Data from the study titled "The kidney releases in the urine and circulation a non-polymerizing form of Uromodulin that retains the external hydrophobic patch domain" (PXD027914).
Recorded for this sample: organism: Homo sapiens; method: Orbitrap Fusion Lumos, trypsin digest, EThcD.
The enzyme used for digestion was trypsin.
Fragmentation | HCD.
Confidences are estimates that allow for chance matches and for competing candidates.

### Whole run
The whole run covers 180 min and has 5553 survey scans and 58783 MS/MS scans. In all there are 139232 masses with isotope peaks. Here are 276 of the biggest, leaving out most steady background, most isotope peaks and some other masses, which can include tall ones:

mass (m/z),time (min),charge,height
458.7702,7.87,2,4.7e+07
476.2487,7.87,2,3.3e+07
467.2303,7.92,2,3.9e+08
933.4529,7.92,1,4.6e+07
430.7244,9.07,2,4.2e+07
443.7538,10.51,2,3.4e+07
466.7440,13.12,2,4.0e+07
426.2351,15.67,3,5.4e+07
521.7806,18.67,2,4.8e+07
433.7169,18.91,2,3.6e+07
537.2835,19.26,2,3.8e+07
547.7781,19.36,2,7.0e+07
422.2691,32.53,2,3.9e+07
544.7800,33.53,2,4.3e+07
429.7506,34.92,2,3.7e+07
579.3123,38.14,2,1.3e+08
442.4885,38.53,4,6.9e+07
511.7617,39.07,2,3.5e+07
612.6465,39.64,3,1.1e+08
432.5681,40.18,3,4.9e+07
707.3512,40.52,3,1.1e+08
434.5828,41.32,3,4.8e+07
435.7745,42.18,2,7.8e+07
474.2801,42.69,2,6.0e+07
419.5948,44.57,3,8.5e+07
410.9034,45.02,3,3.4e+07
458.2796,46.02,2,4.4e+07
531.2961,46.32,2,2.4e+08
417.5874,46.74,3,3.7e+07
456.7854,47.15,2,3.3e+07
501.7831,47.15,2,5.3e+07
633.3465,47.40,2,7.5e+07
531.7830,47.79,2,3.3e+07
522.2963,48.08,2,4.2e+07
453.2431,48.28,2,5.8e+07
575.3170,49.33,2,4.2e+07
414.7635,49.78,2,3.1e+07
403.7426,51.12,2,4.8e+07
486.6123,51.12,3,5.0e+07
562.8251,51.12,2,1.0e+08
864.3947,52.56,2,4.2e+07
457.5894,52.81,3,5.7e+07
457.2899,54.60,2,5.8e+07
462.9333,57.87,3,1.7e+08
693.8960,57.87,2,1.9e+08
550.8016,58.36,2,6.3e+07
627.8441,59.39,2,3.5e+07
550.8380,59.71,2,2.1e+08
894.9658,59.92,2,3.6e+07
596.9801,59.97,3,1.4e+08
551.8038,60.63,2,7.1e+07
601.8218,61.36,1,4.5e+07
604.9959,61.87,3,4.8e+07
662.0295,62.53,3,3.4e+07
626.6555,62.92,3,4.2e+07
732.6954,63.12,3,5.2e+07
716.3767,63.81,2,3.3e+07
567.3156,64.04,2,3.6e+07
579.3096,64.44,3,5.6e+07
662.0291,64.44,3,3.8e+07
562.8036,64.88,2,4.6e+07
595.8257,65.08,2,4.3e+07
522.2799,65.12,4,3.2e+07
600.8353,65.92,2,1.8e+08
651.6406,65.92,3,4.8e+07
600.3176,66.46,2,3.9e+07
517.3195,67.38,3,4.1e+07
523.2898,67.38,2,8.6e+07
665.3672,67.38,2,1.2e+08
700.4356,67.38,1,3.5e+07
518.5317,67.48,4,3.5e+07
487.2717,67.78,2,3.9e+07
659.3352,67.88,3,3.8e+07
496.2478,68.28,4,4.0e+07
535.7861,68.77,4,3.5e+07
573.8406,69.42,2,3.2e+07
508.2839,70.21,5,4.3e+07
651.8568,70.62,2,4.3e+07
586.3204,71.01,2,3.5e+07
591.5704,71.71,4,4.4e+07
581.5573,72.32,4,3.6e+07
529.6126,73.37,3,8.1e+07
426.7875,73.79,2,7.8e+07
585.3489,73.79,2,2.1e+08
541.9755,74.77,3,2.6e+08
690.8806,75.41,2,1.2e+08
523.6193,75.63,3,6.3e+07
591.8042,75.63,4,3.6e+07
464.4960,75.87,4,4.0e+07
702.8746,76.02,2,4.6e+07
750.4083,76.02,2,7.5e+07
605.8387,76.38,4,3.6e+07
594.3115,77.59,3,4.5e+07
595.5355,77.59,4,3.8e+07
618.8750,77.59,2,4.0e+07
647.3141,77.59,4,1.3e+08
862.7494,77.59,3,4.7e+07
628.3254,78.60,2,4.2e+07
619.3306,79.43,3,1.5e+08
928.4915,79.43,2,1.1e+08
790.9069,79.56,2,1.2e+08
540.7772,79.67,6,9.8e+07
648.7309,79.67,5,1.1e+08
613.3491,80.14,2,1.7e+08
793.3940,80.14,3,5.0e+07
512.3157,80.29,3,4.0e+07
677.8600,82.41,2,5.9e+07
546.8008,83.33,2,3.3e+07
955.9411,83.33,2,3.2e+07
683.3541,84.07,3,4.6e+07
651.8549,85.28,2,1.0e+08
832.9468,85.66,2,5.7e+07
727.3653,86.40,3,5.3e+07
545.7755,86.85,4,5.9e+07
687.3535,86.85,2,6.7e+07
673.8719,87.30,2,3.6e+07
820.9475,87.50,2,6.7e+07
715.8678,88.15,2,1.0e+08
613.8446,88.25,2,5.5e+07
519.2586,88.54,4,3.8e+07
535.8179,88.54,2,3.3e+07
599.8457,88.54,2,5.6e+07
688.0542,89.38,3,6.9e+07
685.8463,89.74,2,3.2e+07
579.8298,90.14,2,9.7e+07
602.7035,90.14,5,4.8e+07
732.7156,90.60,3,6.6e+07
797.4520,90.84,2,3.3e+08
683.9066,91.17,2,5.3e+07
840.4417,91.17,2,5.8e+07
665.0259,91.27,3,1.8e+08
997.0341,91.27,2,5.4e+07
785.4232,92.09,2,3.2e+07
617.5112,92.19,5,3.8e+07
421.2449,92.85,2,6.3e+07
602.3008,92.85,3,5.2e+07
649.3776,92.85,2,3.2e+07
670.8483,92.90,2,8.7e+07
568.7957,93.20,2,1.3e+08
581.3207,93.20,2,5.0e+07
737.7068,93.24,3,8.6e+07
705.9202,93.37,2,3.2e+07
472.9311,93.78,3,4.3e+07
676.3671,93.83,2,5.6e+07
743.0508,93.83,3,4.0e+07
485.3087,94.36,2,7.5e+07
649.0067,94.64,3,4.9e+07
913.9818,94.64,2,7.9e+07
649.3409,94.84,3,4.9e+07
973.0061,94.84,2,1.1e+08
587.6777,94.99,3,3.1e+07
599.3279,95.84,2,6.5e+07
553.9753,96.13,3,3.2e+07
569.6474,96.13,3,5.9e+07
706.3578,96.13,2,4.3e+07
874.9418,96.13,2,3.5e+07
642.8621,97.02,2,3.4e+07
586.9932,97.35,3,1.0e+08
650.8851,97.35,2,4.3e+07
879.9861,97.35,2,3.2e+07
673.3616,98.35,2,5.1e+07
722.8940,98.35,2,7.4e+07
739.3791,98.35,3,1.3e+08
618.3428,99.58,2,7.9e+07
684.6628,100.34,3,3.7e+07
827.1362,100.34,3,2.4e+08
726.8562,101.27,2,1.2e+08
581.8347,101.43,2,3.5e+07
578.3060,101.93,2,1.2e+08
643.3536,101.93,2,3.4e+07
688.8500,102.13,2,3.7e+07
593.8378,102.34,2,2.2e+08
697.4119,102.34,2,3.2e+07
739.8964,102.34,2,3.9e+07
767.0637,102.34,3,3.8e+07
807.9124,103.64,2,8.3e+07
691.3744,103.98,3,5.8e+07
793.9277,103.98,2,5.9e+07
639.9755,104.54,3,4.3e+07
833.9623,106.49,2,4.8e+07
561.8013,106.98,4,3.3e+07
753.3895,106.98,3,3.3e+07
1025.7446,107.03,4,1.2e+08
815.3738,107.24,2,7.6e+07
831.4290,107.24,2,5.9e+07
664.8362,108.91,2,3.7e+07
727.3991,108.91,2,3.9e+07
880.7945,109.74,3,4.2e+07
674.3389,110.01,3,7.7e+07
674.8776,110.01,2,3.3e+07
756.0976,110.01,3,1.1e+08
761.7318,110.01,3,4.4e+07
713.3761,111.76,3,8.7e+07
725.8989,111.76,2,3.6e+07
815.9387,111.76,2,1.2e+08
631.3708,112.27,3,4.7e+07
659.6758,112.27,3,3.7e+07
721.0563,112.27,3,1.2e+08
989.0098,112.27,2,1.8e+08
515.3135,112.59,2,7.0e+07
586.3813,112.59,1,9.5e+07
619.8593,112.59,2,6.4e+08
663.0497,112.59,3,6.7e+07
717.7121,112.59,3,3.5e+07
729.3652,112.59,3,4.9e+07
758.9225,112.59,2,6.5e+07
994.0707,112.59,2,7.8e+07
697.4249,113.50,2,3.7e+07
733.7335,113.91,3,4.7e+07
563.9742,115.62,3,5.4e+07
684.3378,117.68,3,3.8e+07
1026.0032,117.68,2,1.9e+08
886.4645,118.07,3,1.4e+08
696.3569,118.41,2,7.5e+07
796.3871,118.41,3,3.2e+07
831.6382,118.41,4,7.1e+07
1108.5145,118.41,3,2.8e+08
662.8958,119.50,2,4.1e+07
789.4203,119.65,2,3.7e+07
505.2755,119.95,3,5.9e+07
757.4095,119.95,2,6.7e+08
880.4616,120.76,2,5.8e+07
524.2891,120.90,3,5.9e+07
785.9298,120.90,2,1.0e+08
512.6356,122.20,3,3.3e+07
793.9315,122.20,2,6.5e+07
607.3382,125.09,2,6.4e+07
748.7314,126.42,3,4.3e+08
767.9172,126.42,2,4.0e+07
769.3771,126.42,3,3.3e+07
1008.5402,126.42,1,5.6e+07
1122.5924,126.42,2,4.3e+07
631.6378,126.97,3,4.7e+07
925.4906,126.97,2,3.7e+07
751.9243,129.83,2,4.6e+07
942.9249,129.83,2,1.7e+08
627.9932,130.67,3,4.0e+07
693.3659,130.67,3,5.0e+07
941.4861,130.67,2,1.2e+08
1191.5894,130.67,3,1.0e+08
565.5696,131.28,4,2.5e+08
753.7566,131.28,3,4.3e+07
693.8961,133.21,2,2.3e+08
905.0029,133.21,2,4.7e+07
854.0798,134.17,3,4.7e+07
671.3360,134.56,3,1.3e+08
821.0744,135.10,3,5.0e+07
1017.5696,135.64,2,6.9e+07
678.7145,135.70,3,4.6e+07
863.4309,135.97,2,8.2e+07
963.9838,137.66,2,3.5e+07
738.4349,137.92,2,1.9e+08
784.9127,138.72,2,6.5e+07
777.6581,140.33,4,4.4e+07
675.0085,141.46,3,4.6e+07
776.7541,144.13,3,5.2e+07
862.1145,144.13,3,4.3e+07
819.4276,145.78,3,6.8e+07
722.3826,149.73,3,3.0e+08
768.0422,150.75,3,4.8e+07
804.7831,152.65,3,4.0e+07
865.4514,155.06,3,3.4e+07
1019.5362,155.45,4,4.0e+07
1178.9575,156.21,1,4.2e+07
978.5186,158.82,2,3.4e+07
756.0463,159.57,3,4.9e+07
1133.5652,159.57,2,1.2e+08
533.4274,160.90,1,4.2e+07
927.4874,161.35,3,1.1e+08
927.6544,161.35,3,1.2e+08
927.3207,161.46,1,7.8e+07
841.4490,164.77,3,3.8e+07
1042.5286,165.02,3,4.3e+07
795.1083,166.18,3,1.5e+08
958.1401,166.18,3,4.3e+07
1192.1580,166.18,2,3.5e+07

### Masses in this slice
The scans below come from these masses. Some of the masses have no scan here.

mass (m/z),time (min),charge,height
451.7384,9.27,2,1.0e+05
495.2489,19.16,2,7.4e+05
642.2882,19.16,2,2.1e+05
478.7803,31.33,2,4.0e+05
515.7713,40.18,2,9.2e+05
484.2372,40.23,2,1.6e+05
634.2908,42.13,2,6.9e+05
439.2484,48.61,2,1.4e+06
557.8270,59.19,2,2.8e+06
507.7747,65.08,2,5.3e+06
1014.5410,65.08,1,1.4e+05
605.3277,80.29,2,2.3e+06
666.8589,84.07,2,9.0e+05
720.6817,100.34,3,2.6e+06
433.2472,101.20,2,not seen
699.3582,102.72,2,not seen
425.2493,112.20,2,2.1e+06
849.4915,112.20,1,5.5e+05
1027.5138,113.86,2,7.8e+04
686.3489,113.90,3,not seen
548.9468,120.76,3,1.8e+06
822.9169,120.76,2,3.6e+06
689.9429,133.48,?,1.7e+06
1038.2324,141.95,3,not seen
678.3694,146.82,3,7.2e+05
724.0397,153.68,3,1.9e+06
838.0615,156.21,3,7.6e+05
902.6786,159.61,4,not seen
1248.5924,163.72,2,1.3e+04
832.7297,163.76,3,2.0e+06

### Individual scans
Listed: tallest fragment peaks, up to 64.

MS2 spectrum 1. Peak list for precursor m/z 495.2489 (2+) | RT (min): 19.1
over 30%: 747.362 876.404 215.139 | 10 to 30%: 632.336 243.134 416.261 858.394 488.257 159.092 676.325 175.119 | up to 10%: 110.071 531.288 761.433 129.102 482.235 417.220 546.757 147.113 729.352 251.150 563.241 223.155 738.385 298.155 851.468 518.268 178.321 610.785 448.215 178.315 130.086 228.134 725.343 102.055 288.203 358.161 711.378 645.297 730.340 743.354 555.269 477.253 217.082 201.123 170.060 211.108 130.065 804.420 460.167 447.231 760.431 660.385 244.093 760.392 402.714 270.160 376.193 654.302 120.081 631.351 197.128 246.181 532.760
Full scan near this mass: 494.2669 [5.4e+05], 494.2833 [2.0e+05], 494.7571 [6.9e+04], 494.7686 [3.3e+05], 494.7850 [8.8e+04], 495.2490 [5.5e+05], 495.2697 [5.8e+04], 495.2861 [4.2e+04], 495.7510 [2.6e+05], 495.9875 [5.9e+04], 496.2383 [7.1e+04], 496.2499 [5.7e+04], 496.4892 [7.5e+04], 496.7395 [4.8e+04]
Explained peaks:
y1 +R	175.12
y2 +L	288.20
y3 +Q	416.26
y4 +D	531.29
y5 +T	632.34
y6 +D	747.36
y7 +E	876.40
b2 +IE	243.13
b3 +D	358.16
y6-18	729.35
y6-17	730.34
y7-18	858.39
a2	215.14
internal DT	217.08
internal DQ	244.09
internal DTDQ	460.17
imm E	102.06
Peptide: IEDTDQLR
Probability: 0.99

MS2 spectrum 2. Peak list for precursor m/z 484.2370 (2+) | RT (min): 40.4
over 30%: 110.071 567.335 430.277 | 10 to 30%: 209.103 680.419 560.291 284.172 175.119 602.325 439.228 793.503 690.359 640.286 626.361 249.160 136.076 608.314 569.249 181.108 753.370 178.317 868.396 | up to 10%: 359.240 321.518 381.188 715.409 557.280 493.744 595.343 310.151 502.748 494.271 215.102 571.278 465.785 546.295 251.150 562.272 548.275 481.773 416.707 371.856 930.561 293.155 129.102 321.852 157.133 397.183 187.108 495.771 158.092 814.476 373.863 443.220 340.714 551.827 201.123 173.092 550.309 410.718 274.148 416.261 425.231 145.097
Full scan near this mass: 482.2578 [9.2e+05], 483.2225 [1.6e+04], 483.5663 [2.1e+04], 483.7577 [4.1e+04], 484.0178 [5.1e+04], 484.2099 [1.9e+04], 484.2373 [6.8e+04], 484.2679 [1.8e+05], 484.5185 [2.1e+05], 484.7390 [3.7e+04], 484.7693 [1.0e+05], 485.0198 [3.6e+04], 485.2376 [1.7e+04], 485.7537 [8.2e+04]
Explained peaks:
y1 +R	175.12
y4 +AC(+57.02)Y	569.25
y5 +A	640.29
y6 +L	753.37
y7 +D	868.40
b2 +VD	215.10
y1-17	158.09
a2	187.11
imm Y	136.08
Peptide: VDLAAC(+57.02)YR
Probability: 0.90
Further peaks fit a co-eluting peptide: HATALNHSATHLLHAALR/4 at m/z 484.27, with b2 209.10, b3 310.15, y3 359.24, b4 381.19, y4 430.28, b5 494.27, y5 567.34, b6 608.31, y6 680.42, y7 793.50, y8 930.56

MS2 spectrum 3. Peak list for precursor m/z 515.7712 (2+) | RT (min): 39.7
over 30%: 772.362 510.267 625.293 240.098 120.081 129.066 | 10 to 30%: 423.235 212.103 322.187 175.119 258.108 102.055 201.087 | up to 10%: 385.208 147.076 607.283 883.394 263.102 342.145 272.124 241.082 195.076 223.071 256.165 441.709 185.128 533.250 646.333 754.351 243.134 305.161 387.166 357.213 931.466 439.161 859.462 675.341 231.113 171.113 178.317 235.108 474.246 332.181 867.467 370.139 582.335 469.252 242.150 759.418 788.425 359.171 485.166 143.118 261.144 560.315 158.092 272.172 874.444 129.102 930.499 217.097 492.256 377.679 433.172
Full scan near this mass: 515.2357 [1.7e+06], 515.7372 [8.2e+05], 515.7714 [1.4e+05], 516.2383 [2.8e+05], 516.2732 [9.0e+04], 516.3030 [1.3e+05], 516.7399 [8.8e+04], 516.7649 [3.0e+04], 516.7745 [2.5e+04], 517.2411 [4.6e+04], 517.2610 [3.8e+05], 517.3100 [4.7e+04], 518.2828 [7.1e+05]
Explained peaks:
y1 +R	175.12
y2 +P	272.17
y4 +NM(+15.99)	533.25
y5 +L	646.33
y6 +L	759.42
y7 +D	874.44
y8 +G	931.47
b3 +VGD	272.12
b4 +L	385.21
y1-17	158.09
y4-64	469.25
y5-64	582.34
y8-64	867.47
a2	129.10
a4	357.21
Peptide: VGDLLNM(+15.99)PR
Probability: 0.90
Further peaks fit a co-eluting peptide: VAALDLQSGR/2 at m/z 515.29, with b2 171.11, b3 242.15, y5 560.32, y6 675.34, y7 788.43, y8 859.46, y9 930.50

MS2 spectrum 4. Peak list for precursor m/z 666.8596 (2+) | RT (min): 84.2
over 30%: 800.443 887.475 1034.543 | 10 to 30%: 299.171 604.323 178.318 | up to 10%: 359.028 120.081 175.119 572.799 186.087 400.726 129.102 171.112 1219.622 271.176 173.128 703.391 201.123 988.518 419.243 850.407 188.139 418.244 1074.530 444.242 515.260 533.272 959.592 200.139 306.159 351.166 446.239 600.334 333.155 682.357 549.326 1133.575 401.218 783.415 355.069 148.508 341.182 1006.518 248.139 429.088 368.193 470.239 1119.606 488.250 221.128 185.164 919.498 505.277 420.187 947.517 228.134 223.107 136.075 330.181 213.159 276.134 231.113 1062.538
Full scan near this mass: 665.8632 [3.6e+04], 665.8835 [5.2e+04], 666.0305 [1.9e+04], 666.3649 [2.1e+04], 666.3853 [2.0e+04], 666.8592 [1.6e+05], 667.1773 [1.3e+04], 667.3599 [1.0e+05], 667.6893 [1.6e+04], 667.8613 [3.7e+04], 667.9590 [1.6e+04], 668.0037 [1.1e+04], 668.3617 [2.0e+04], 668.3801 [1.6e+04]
Explained peaks:
y1 +R	175.12
y2 +M	306.16
y3 +I	419.24
y5 +GQ	604.32
y6 +V	703.39
y7 +P	800.44
y7(2+)	400.73
y8 +S	887.48
y8(2+)	444.24
y9 +F	1034.54
y11 +GQ	1219.62
b2 +LG	171.11
b3 +Q	299.17
b4 +F	446.24
b5 +S	533.27
y7-17	783.42
y10-18(2+)	572.80
b5-18	515.26
a3	271.18
a4	418.24
a5	505.28
internal GQ	186.09
internal QF-28	248.14
internal QF	276.13
internal GQF	333.16
internal SPVG	341.18
internal GQFS	420.19
imm F	120.08
Peptide: LGQFSPVGQIMR
Probability: 0.99

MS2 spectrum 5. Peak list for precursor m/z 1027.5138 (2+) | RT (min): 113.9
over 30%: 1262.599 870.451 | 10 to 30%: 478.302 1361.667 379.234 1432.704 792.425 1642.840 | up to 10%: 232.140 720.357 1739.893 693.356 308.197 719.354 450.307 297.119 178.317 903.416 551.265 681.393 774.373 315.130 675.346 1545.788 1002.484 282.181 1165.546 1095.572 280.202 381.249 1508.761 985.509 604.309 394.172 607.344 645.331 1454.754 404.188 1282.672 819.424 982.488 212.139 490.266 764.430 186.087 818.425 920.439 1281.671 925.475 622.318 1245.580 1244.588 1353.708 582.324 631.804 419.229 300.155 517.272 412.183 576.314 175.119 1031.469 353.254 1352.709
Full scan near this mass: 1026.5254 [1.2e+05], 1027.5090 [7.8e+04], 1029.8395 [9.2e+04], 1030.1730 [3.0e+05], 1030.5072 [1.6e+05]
Explained peaks:
y1 +R	175.12
y2 +G	232.14
y4 +GD	404.19
y5 +L	517.27
y6 +Q	645.33
y7 +E	774.37
y8 +E	903.42
y9 +V	1002.48
y10 +Y	1165.55
y11 +P	1262.60
y11(2+)	631.80
y12 +V	1361.67
y13 +A	1432.70
y14 +L	1545.79
y15 +P	1642.84
y16 +P	1739.89
y16(2+)	870.45
b3 +EGQ	315.13
b4 +P	412.18
b6 +PL	622.32
b7 +A	693.36
b8 +V	792.43
y11-18	1244.59
y11-17	1245.58
y17-18(2+)	925.48
b3-18	297.12
b4-18	394.17
b6-18	604.31
b7-18	675.35
a8	764.43
internal GQ	186.09
internal PLA	282.18
internal PPL	308.20
internal PPLA	379.23
internal PLAV	381.25
internal PPLAV	478.30
Peptide: EGQPPLAVPYVEEQLGDGR
Probability: 0.90
Alternative assignments: EGQPPLAVPYVEEQIGDGR [0.10]

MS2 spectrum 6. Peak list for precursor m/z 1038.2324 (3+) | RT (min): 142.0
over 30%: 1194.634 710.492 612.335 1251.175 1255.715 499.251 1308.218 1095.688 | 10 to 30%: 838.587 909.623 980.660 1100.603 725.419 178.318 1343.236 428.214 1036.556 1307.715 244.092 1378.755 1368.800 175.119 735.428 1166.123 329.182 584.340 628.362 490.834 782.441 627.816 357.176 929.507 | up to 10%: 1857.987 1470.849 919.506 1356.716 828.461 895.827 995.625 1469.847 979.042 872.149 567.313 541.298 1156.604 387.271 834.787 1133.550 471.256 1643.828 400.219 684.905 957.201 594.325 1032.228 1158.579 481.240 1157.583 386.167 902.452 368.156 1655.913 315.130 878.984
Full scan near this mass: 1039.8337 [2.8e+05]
Explained peaks:
y1 +R	175.12
y3 +LV	387.27
y6 +PII	710.49
y7 +K	838.59
y8 +A	909.62
y9 +A	980.66
y9(2+)	490.83
y10 +D	1095.69
y11 +C(+57.02)	1255.72
y11(2+)	628.36
y12 +L	1368.80
y12(2+)	684.91
y13 +T	1469.85
y13(2+)	735.43
y15 +GE	1655.91
y15(2+)	828.46
y16(2+) +T	878.98
y17(2+) +T	929.51
y18(2+) +V	979.04
y19(2+) +D	1036.56
y20(2+) +K	1100.60
y21(2+) +M	1166.12
y22(2+) +G	1194.63
y23(2+) +I	1251.18
y24(2+) +L	1307.72
y25(2+) +A	1343.24
y26(2+) +A	1378.76
y27(3+) +I	957.20
b3 +AGD	244.09
b4 +I	357.18
b5 +A	428.21
b6 +A	499.25
b7 +L	612.34
b8 +I	725.42
b9 +G	782.44
b12 +MKD	1156.60
b14 +VT	1356.72
b17 +TGE	1643.83
b6-18	481.24
b7-18	594.33
a4	329.18
a5	400.22
a6	471.26
a7	584.34
precursor-18(3+)	1032.23
y24(2+) isotope	1308.22
y13 isotope	1470.85
Peptide: AGDIAALIGMKDVTTGETLC(+57.02)DAAKPIILVR
Probability: 0.99

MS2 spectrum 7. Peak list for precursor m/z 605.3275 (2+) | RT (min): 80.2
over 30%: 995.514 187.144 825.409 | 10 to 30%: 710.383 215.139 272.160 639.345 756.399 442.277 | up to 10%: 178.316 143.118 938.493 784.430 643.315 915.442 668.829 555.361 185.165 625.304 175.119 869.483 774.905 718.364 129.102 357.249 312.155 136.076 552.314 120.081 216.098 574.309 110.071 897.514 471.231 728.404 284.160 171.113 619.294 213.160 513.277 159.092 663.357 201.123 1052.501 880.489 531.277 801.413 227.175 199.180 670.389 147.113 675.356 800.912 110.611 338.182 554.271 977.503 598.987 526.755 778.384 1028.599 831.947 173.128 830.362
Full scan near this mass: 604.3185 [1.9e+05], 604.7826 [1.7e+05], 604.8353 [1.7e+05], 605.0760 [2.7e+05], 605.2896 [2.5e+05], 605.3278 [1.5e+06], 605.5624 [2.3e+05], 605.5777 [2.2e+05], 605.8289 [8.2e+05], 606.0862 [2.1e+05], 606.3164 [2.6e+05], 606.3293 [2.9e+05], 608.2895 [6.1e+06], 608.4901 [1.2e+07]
Explained peaks:
y1 +R	175.12
y2 +Y	338.18
y4 +TL	552.31
y5 +S	639.35
y6 +A	710.38
y7 +D	825.41
y8 +I	938.49
y9 +G	995.51
b2 +TL	215.14
b3 +G	272.16
y9-18	977.50
a2	187.14
internal LG-28	143.12
internal LG	171.11
imm Y	136.08
Peptide: TLGIDASTLYR
Probability: 0.99

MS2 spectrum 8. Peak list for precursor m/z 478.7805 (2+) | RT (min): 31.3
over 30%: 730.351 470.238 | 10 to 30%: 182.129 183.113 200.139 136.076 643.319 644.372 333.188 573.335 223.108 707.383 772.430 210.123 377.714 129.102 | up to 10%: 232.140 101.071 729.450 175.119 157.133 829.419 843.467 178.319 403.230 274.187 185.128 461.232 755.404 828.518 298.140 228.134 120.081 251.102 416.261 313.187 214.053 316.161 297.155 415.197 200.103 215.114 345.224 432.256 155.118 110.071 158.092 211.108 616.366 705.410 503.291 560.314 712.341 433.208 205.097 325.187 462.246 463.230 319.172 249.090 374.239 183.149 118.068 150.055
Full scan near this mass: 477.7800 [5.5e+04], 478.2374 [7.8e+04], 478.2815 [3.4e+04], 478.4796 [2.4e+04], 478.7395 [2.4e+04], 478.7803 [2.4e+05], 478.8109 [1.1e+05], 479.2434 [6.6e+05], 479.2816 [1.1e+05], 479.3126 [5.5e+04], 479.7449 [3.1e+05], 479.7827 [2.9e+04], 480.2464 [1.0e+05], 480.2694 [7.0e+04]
Explained peaks:
y1 +R	175.12
y2 +V	274.19
y3 +E	403.23
y5 +GI	573.34
y6 +A	644.37
y7 +Q	772.43
y8 +A	843.47
b2 +LA	185.13
b3 +Q	313.19
y1-17	158.09
y7-17	755.40
y7-18(2+)	377.71
a2	157.13
imm Q	101.07
Peptide: LAQAGIEVR
Probability: 0.99
Further peaks fit a co-eluting peptide: QVSYFTGR/2 at m/z 479.24, with b2 228.13, y2 232.14, y3 333.19, y5 643.32, y6 730.35, y7 829.42

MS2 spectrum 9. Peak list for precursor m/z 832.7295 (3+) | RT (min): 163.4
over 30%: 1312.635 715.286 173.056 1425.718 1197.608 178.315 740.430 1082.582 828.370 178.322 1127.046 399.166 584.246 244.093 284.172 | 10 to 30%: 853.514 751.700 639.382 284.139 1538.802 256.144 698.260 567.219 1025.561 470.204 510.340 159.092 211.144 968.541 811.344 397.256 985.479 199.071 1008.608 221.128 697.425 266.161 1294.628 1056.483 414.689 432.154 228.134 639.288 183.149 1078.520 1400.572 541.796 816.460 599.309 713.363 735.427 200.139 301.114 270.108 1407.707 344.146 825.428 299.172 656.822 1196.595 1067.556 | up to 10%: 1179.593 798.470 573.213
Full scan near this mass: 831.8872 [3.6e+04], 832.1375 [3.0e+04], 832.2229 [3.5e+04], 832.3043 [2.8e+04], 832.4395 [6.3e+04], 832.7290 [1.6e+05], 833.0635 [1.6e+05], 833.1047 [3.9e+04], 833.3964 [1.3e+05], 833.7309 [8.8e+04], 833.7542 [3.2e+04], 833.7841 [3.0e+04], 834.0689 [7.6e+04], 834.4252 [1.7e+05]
Explained peaks:
y2 +HK	284.17
y3 +L	397.26
y4 +L	510.34
y5 +E	639.38
y6 +T	740.43
y7 +L	853.51
y8 +D	968.54
y9 +G	1025.56
y10 +G	1082.58
y10(2+)	541.80
y11 +D	1197.61
y11(2+)	599.31
y12 +D	1312.64
y12(2+)	656.82
y13 +L	1425.72
y13(2+)	713.36
y14 +I	1538.80
y18(2+)	985.48
y19(2+) +W	1078.52
y20(2+) +P	1127.05
y20(3+)	751.70
b2 +DG	173.06
b3 +A	244.09
y2-18	266.16
y11-18	1179.59
y12-18	1294.63
y13-18	1407.71
internal PW-28	256.14
internal PW	284.14
internal DAN	301.11
internal LDD	344.15
internal PWD	399.17
internal DANM	432.15
internal APWD	470.20
internal PWDAN	584.25
internal PWDANM	715.29
imm W	159.09
Peptide: DGAPWDANMILDDGGDLTELLHK
Probability: 0.99

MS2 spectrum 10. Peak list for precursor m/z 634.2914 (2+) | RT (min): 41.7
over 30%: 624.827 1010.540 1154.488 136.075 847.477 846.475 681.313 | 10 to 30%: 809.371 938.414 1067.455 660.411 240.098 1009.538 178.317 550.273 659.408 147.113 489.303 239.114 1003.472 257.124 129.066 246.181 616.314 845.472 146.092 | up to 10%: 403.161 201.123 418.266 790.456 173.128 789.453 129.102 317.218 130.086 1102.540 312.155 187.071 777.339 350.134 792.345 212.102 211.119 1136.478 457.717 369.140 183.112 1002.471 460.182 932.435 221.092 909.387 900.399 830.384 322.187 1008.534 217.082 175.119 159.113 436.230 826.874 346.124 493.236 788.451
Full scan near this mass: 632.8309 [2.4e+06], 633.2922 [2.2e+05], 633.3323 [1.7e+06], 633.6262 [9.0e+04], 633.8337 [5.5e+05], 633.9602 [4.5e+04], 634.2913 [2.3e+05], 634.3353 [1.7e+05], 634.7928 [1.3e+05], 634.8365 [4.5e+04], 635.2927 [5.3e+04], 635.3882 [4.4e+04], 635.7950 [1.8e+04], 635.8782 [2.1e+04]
Explained peaks:
y1 +R	175.12
y2 +F	322.19
y3 +N	436.23
y4 +N	550.27
y5 +M	681.31
y6 +Q	809.37
y7 +E	938.41
y8 +E	1067.46
y9 +S	1154.49
b2 +IS	201.12
y6-17	792.35
y9-18	1136.48
b2-18	183.11
b3-18	312.16
a2	173.13
internal SEE	346.12
Peptide: ISEEQMNNFR
Probability: 0.99
Further peaks fit a co-eluting peptide: QQYGEGIATAVK/2 at m/z 632.83, with y1 147.11, y2 246.18, b2 257.12, y3 317.22, y4 418.27, y5 489.30, y7 659.41, y8 788.45, y9 845.47, y10 1008.53

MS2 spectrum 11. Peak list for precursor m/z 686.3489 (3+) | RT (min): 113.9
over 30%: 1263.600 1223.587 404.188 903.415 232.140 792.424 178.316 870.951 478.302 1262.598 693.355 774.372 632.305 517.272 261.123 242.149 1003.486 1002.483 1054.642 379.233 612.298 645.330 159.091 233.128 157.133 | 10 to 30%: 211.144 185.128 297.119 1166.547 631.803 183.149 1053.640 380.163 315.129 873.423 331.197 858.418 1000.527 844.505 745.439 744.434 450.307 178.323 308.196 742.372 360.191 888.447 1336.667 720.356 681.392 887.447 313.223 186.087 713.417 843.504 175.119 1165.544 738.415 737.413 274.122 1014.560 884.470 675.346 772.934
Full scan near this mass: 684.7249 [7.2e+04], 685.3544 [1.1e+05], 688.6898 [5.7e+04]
Explained peaks:
y1 +R	175.12
y2 +G	232.14
y4 +GD	404.19
y5 +L	517.27
y6 +Q	645.33
y7 +E	774.37
y8 +E	903.42
y9 +V	1002.48
y10 +Y	1165.54
y11 +P	1262.60
y11(2+)	631.80
b3 +EGQ	315.13
b7	693.36
b8 +V	792.42
b3-18	297.12
b7-18	675.35
internal PPL	308.20
internal VPY	360.19
internal PPLA	379.23
internal PPLAV	478.30
y11(2+) isotope	632.31
y9 isotope	1003.49
y10 isotope	1166.55
y11 isotope	1263.60
Peptide: EGQPPLAVPYVEEQLGDGR picked at isotope +3
Probability: 0.50
Alternative assignments: EGQPPLAVPYVEEQIGDGR picked at isotope +3 [0.50]

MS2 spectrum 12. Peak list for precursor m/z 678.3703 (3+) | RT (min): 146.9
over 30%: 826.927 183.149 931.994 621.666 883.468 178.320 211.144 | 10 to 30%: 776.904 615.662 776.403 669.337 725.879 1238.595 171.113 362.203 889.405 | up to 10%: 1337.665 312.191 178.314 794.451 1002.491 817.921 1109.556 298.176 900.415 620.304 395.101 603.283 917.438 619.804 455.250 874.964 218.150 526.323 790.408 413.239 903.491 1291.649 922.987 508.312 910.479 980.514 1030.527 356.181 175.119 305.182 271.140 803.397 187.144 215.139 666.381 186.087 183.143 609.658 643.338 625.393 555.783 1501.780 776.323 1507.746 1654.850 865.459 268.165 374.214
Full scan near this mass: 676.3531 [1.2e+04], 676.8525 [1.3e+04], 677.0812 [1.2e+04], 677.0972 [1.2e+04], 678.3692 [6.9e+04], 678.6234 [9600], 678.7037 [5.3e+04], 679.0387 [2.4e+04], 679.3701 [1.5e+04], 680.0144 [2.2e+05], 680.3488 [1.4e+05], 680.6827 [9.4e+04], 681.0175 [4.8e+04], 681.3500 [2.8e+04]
Explained peaks:
y2 +AK	218.15
y3 +S	305.18
y4 +G	362.20
y7 +RYL	794.45
y9 +AD	980.51
y10 +E	1109.56
y11 +E	1238.60
y11(2+)	619.80
y12 +V	1337.67
y12(2+)	669.34
y13(2+) +L	725.88
y14(2+) +T	776.40
y15(2+) +T	826.93
y16(2+) +L	883.47
y17(2+) +P	931.99
y17(3+)	621.67
b2 +AV	171.11
b3 +P	268.17
y15-18(2+)	817.92
y16-17(2+)	874.96
y17-18(2+)	922.99
internal PL-28	183.15
internal LT-28	187.14
internal PL	211.14
internal LT	215.14
internal PLT	312.19
internal PLTT	413.24
internal PLTTL	526.32
internal PLTTLV	625.39
y11(2+) isotope	620.30
y14(2+) isotope	776.90
Peptide: AVPLTTLVEEADRYLGSAK
Probability: 0.99

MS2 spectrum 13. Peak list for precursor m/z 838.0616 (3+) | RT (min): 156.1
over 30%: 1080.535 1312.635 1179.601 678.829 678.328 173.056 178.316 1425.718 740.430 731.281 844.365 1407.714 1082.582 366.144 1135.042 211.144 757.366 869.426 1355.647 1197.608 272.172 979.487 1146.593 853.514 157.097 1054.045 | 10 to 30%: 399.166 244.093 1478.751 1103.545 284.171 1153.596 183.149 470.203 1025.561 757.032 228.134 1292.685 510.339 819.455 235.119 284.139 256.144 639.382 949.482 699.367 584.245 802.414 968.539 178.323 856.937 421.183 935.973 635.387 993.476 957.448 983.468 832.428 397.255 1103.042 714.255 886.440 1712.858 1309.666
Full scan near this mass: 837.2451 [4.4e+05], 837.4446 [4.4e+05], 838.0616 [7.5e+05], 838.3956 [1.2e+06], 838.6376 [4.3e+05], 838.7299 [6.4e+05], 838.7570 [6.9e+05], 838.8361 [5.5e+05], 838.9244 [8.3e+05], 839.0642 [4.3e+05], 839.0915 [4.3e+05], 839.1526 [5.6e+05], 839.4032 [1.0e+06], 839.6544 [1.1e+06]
Relative to scan 9, the neutral mass is about 16.00 Da heavier. Recurring here: scan 9's y6, y7, y8, y9, y10, y11, y12 and y13. Moved by the same mass, divided by the ion's charge: scan 9's y18(2+) to 993.48, y20(2+) to 1135.04, y20(3+) to 757.03.
Explained peaks:
y2 +HK	284.17
y3 +L	397.26
y4 +L	510.34
y5 +E	639.38
y6 +T	740.43
y7 +L	853.51
y8 +D	968.54
y9 +G	1025.56
y10 +G	1082.58
y11 +D	1197.61
y12 +D	1312.64
y13 +L	1425.72
y18(2+)	993.48
y20(2+) +PW	1135.04
y20(3+)	757.03
b2 +DG	173.06
b3 +A	244.09
y11-18	1179.60
y13-18	1407.71
y20-64(2+)	1103.04
internal PWD	399.17
internal APWD	470.20
internal PWDAN	584.25
internal PWDANM(+15.99)	731.28
y20(3+) isotope	757.37
y20-64(2+) isotope	1103.55
Peptide: DGAPWDANM(+15.99)ILDDGGDLTELLHK
Probability: 0.99
Further peaks fit a co-eluting peptide: IGITLHPYYSYVANIVGDKAEVVPLIPAGFNPHAYEPR/5 at m/z 837.05, with y2 272.17, b6 635.39, y7 869.43, y8 983.47, y12 1355.65

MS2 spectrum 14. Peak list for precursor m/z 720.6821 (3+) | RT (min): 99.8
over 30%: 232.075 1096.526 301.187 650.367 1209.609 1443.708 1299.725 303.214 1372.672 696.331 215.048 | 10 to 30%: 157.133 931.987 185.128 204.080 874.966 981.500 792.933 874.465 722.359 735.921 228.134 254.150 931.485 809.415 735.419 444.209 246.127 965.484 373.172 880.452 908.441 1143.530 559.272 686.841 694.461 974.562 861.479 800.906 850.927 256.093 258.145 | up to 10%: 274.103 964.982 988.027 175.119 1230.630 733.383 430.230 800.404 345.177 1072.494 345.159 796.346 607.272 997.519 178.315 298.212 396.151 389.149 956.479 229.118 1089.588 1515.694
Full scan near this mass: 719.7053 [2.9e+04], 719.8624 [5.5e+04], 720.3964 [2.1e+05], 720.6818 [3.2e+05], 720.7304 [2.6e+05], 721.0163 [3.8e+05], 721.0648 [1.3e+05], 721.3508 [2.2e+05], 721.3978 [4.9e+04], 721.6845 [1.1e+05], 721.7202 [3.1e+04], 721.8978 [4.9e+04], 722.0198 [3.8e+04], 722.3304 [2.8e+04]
Explained peaks:
y3 +PGK	301.19
y4 +E	430.23
y5 +E	559.27
y6 +H	696.33
y7 +I	809.42
y8 +A	880.45
y9 +T	981.50
y10 +D	1096.53
y11 +L	1209.61
y12 +Y	1372.67
y12(2+)	686.84
y13 +A	1443.71
y13(2+)	722.36
y15(2+) +GV	800.40
y16(2+) +T	850.93
y17(2+) +D	908.44
y18(2+) +I	964.98
b2 +AC(+57.02)	232.08
b3 +I	345.16
a2	204.08
internal GVA	228.13
internal ID	229.12
internal DTG-18	256.09
internal TGV	258.15
internal DTG	274.10
internal DTGV	373.17
internal C(+57.02)ID	389.15
internal HEE	396.15
y15(2+) isotope	800.91
y18(2+) isotope	965.48
Peptide: AC(+57.02)IDTGVAYLDTAIHEEPGK
Probability: 0.99
Further peaks fit a co-eluting peptide: ALLNYDGLPLDIKESVDKR/3 at m/z 720.40, with y1 175.12, b2 185.13, b3 298.21, y2 303.21, y6 733.38, y7 861.48, y8 974.56, y9 1089.59, y11 1299.73

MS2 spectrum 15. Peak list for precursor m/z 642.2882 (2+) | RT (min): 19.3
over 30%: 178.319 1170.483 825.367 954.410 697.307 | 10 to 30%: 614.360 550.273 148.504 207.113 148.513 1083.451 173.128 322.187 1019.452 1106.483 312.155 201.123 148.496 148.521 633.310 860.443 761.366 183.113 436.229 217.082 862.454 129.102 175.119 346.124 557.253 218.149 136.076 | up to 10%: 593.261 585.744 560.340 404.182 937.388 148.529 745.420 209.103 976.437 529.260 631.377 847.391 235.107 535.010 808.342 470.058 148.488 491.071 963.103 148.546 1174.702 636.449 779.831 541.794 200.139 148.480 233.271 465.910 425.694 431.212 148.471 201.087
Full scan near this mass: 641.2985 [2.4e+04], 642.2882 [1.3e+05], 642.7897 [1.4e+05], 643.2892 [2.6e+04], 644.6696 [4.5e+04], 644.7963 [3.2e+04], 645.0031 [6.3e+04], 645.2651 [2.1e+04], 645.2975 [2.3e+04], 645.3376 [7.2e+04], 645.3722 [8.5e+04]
Against scan 10, the neutral mass is about 15.99 Da heavier. Recurring here: scan 10's b2, y1, y2, y3 and y4. Shifted by that mass: scan 10's y5 to 697.31, y6 to 825.37, y7 to 954.41, y8 to 1083.45, y9 to 1170.48.
Explained peaks:
y1 +R	175.12
y2 +F	322.19
y3 +N	436.23
y4 +N	550.27
y5 +M(+15.99)	697.31
y6 +Q	825.37
y7 +E	954.41
y8 +E	1083.45
y9 +S	1170.48
y9(2+)	585.74
b2 +IS	201.12
y5-64	633.31
y6-64	761.37
y6-17	808.34
y7-17	937.39
y8-64	1019.45
y9-64	1106.48
b2-18	183.11
b3-18	312.16
a2	173.13
internal SEE	346.12
Peptide: ISEEQM(+15.99)NNFR
Probability: 0.99

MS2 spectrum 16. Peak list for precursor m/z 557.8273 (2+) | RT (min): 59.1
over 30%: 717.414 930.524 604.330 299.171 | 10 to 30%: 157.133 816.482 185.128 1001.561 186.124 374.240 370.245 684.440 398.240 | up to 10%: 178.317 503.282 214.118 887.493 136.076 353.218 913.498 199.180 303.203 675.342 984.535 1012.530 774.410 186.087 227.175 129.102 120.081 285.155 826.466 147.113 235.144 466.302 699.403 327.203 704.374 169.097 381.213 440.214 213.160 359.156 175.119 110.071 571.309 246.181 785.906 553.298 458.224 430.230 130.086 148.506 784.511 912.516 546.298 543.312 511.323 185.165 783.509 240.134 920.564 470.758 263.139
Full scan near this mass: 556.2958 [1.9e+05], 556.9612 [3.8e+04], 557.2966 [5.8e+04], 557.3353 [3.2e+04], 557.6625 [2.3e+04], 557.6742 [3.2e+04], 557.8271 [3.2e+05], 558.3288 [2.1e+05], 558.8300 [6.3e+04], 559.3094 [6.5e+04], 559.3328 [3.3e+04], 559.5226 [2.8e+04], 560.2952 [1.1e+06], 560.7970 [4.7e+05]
Explained peaks:
y1 +K	147.11
y2 +V	246.18
y3 +G	303.20
y4 +A	374.24
y5 +E	503.28
y6 +T	604.33
y7 +L	717.41
y8 +V	816.48
y9 +N	930.52
y10 +A	1001.56
b2 +LA	185.13
b3 +N	299.17
b4 +V	398.24
b5 +L	511.32
y1-18	129.10
y1-17	130.09
y7-18	699.40
y9-18	912.52
y9-17	913.50
y10-17	984.54
b4-17	381.21
a2	157.13
a4	370.25
internal VL-28	185.17
internal AN	186.09
internal NV-28	186.12
internal VL	213.16
internal NV	214.12
internal ANV	285.16
internal NVL	327.20
internal TEAG	359.16
Peptide: LANVLTEAGVK
Probability: 0.99

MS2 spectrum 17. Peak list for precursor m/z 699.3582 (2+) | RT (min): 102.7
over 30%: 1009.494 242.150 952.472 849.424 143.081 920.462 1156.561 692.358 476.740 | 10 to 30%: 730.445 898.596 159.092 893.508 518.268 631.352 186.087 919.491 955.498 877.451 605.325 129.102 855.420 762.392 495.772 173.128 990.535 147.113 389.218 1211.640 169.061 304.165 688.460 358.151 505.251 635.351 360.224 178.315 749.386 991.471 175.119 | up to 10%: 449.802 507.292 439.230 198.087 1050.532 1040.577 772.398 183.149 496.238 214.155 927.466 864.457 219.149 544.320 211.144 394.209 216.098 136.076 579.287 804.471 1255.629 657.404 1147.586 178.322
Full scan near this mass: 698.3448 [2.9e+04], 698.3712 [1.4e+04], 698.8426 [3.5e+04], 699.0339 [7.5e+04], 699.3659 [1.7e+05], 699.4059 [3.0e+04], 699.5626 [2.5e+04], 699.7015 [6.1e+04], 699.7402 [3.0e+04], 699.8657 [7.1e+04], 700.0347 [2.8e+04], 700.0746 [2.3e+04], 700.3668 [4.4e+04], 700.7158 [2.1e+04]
Explained peaks:
y1 +K	147.11
y6	605.33
y7 +S	692.36
y8 +Y	855.42
y9 +P	952.47
y9(2+)	476.74
y10 +G	1009.49
y10(2+)	505.25
y11 +F	1156.56
y12 +V	1255.63
b1 +(+43.01)-V	143.08
b2 +V	242.15
b3 +F	389.22
y1-18	129.10
a2	214.16
internal NT-18	198.09
internal NT	216.10
internal VFG	304.17
imm Y	136.08
Peptide: (+43.01)-VVFGPYSGSNTVK
Probability: 0.85

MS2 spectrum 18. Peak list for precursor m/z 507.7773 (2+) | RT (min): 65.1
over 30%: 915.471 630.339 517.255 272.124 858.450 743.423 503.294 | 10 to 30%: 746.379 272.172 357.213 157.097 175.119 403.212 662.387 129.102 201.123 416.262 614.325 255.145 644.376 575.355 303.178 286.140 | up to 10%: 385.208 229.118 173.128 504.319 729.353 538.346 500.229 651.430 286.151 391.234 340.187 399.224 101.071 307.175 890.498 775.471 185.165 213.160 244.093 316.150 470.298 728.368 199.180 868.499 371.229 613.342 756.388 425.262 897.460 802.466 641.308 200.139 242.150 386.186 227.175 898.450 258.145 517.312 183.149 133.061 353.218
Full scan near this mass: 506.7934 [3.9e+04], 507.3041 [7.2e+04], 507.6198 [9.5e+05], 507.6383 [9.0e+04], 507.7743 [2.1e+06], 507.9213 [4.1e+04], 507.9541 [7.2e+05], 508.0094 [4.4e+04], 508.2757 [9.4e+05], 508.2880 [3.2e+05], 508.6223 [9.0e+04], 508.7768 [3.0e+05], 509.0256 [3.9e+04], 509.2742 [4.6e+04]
Compared with scan 3, this peptide measures about 15.99 Da lighter. Shared peaks include scan 3's b3, b4, y1 and y2. Shifted by that mass: scan 3's y4 to 517.26, y5 to 630.34, y6 to 743.42, y7 to 858.45, y8 to 915.47.
Explained peaks:
y1 +R	175.12
y2 +P	272.17
y3 +M	403.21
y4 +N	517.26
y5 +L	630.34
y6 +L	743.42
y7 +D	858.45
y8 +G	915.47
b2 +VG	157.10
b3 +D	272.12
b4 +L	385.21
y2-17	255.15
y3-17	386.19
y4-17	500.23
y8-18	897.46
y8-17	898.45
a2	129.10
a4	357.21
internal LL-28	199.18
internal DL-28	201.12
internal LL	227.18
internal DL	229.12
internal GDL	286.14
internal GDLL	399.22
Peptide: VGDLLNMPR
Probability: 0.90
Further peaks fit a co-eluting peptide: KYVLASLDQSLQR/3 at m/z 507.62, with y2 303.18, b3 391.23, y3 416.26, y4 503.29, b4 504.32, b5 575.36, b6 662.39, y6 746.38, b7 775.47, b8 890.50

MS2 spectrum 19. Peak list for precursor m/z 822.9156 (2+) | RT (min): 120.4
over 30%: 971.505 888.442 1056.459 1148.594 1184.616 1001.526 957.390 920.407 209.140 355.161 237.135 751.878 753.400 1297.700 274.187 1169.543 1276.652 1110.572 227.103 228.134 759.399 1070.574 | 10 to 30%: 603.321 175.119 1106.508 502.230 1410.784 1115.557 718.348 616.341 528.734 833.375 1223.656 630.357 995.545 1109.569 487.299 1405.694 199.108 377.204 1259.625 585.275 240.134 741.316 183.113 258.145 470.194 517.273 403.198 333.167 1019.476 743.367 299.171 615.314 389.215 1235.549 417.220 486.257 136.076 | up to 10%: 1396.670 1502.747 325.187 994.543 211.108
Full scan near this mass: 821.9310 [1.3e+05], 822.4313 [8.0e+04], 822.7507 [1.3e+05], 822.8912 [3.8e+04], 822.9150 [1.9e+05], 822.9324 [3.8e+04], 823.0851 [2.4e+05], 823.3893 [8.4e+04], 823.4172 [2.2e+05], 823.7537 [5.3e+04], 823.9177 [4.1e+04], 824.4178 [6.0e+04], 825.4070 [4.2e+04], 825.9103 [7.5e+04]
Explained peaks:
y1 +R	175.12
y2 +V	274.19
y3 +D	389.22
y4 +Q	517.27
y5 +L	630.36
y6 +E	759.40
y7 +E	888.44
y8 +I	1001.53
y9 +F	1148.59
y10 +Q	1276.65
y11 +E	1405.69
y12 +P	1502.75
y12(2+)	751.88
b3 +AAP	240.13
y10-17	1259.63
y12-17(2+)	743.37
internal PEQ	355.16
internal PEQF	502.23
internal PEQFI	615.31
Peptide: AAPEQFIEELQDVR
Probability: 0.99
Further peaks fit a co-eluting peptide: HVNTSSDSEVLLNVFAHELAQR/3 at m/z 822.75, with b2 237.14, y4 487.30, y5 616.34, b7 741.32, y6 753.40, b9 957.39, y8 971.51, b10 1056.46, y9 1070.57, b11 1169.54, y10 1184.62, y11 1297.70, b13 1396.67, y12 1410.78

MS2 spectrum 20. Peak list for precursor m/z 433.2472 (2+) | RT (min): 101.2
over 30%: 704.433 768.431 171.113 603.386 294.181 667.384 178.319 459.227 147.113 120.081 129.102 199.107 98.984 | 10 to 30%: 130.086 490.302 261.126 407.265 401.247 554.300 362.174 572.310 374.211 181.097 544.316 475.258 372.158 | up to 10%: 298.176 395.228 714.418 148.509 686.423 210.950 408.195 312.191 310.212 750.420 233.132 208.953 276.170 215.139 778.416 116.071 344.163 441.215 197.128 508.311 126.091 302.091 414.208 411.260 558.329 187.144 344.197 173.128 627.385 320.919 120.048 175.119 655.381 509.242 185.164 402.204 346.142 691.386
Explained peaks:
y1 +K	147.11
y2 +F	294.18
y3 +L	407.27
y4 +M(+15.99)	554.30
y5 +L	667.38
y6 +T	768.43
b2 +PT	199.11
b3 +L	312.19
b4 +M(+15.99)	459.23
b5 +L	572.31
y1-18	129.10
y1-17	130.09
y2-18	276.17
y4-64	490.30
y5-64	603.39
y6-64	704.43
y6-18	750.42
b2-18	181.10
b4-64	395.23
b4-18	441.22
b5-64	508.31
b6-64	655.38
a2	171.11
a5	544.32
precursor-64(2+)	401.25
internal TL-28	187.14
internal TL-18	197.13
internal TL	215.14
internal LM(+15.99)-28	233.13
internal LM(+15.99)	261.13
internal TLM(+15.99)-18	344.16
internal TLM(+15.99)	362.17
internal LM(+15.99)L	374.21
internal M(+15.99)LF	408.20
internal TLM(+15.99)L	475.26
imm F	120.08
Peptide: PTLM(+15.99)LFK
Probability: 0.99

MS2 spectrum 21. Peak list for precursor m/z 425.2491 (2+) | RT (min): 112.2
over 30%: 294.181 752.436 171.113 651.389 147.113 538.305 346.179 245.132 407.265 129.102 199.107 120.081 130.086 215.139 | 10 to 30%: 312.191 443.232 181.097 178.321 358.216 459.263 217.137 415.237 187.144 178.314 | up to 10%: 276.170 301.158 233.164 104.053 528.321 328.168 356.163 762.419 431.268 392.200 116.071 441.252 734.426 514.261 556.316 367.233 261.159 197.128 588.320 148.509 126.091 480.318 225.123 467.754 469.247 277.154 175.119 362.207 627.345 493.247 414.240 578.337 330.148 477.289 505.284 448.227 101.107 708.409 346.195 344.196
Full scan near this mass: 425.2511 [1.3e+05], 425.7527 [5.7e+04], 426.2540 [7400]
Against scan 20, the neutral mass is about 16.00 Da lighter. Shared peaks include scan 20's b2, b3, y1, y2 and y3. Shifted by that mass: scan 20's b4 to 443.23, b5 to 556.32, y4 to 538.31, y5 to 651.39, y6 to 752.44.
Explained peaks:
y1 +K	147.11
y2 +F	294.18
y3 +L	407.27
y4 +M	538.31
y5 +L	651.39
y6 +T	752.44
b2 +PT	199.11
b3 +L	312.19
b4 +M	443.23
b5 +L	556.32
y1-18	129.10
y1-17	130.09
y2-18	276.17
y2-17	277.15
y6-18	734.43
b2-18	181.10
a2	171.11
a4	415.24
a5	528.32
internal TL-28	187.14
internal TL-18	197.13
internal TL	215.14
internal LM-28	217.14
internal LF-28	233.16
internal LM	245.13
internal LF	261.16
internal TLM-18	328.17
internal TLM	346.18
internal LML	358.22
internal MLF	392.20
internal TLML	459.26
internal LMLF	505.28
imm K	101.11
imm M	104.05
imm F	120.08
Peptide: PTLMLFK
Probability: 0.99

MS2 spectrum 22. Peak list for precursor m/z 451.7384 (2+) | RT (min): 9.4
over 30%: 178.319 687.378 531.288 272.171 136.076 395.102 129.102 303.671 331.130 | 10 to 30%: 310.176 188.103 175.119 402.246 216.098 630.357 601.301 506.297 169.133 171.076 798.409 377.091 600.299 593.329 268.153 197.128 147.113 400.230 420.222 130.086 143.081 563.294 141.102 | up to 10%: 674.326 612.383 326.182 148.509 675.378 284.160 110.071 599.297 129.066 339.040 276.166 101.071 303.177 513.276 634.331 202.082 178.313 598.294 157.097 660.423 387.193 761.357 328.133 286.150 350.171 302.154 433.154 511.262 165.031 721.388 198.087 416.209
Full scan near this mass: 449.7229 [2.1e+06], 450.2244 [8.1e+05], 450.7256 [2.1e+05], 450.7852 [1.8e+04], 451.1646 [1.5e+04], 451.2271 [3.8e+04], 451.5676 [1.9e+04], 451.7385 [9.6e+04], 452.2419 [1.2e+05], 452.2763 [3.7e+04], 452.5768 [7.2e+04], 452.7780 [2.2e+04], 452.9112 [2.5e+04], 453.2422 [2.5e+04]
Explained peaks:
y1 +R	175.12
y2 +Q	303.18
y3 +V	402.25
y4 +E	531.29
y5 +V	630.36
y6 +G	687.38
b2 +NT	216.10
b6	600.30
y2-17	286.15
y4-18	513.28
b2-18	198.09
a2	188.10
imm Q	101.07
Peptide: NTGVEVQR
Probability: 0.99

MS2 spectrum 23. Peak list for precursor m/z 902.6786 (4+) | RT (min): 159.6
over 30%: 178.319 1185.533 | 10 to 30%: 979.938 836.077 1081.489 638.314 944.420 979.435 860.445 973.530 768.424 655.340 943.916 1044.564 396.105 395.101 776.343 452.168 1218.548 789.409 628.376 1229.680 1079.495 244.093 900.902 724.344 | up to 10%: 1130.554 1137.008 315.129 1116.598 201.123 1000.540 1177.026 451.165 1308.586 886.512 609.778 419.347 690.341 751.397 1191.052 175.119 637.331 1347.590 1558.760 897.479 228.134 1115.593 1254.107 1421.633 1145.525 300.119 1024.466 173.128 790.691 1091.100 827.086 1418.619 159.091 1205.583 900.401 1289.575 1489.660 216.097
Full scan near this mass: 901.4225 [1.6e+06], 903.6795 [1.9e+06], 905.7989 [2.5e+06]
Explained peaks:
y1 +R	175.12
y9	1024.47
y10 +G	1081.49
y11 +H	1218.55
y11(2+)	609.78
y12 +E	1347.59
y13 +A	1418.62
y14 +A	1489.66
y16(2+) +YF	900.40
y17(2+) +S	943.92
y18(2+) +A	979.44
y20(2+) +SL	1079.50
y21(2+) +D	1137.01
y22(2+) +P	1185.53
y22(3+)	790.69
b3 +QGE	315.13
b6 +INL	655.34
b7 +I	768.42
y22-17(2+)	1177.03
b6-18	637.33
b6-17	638.31
b7-17	751.40
internal PDS	300.12
y16(2+) isotope	900.90
y17(2+) isotope	944.42
y18(2+) isotope	979.94
Peptide: QGEINLILNNEPDSLASYFAAEHGPSVC(+57.02)GMAFR
Probability: 0.99

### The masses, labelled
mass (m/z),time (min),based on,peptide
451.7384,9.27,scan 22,NTGVEVQR
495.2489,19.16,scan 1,IEDTDQLR
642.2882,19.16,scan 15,ISEEQM(+15.99)NNFR
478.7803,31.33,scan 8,LAQAGIEVR
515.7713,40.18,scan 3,VGDLLNM(+15.99)PR
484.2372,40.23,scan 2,VDLAAC(+57.02)YR
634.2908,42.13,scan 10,ISEEQMNNFR
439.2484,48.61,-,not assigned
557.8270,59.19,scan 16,LANVLTEAGVK
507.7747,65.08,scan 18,VGDLLNMPR
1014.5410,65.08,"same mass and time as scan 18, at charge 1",VGDLLNMPR
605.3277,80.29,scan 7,TLGIDASTLYR
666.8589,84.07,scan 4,LGQFSPVGQIMR
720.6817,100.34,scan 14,AC(+57.02)IDTGVAYLDTAIHEEPGK
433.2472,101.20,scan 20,PTLM(+15.99)LFK
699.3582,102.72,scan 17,(+43.01)-VVFGPYSGSNTVK
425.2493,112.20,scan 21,PTLMLFK
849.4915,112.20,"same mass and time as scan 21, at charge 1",PTLMLFK
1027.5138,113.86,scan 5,EGQPPLAVPYVEEQLGDGR
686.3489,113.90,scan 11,EGQPPLAVPYVEEQLGDGR picked at isotope +3 (I or L uncertain)
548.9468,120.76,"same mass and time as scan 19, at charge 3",AAPEQFIEELQDVR
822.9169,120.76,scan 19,AAPEQFIEELQDVR
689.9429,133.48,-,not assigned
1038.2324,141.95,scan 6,AGDIAALIGMKDVTTGETLC(+57.02)DAAKPIILVR
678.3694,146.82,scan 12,AVPLTTLVEEADRYLGSAK
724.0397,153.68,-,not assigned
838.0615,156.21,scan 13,DGAPWDANM(+15.99)ILDDGGDLTELLHK
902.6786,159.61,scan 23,QGEINLILNNEPDSLASYFAAEHGPSVC(+57.02)GMAFR
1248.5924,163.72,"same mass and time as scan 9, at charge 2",DGAPWDANMILDDGGDLTELLHK
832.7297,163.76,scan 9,DGAPWDANMILDDGGDLTELLHK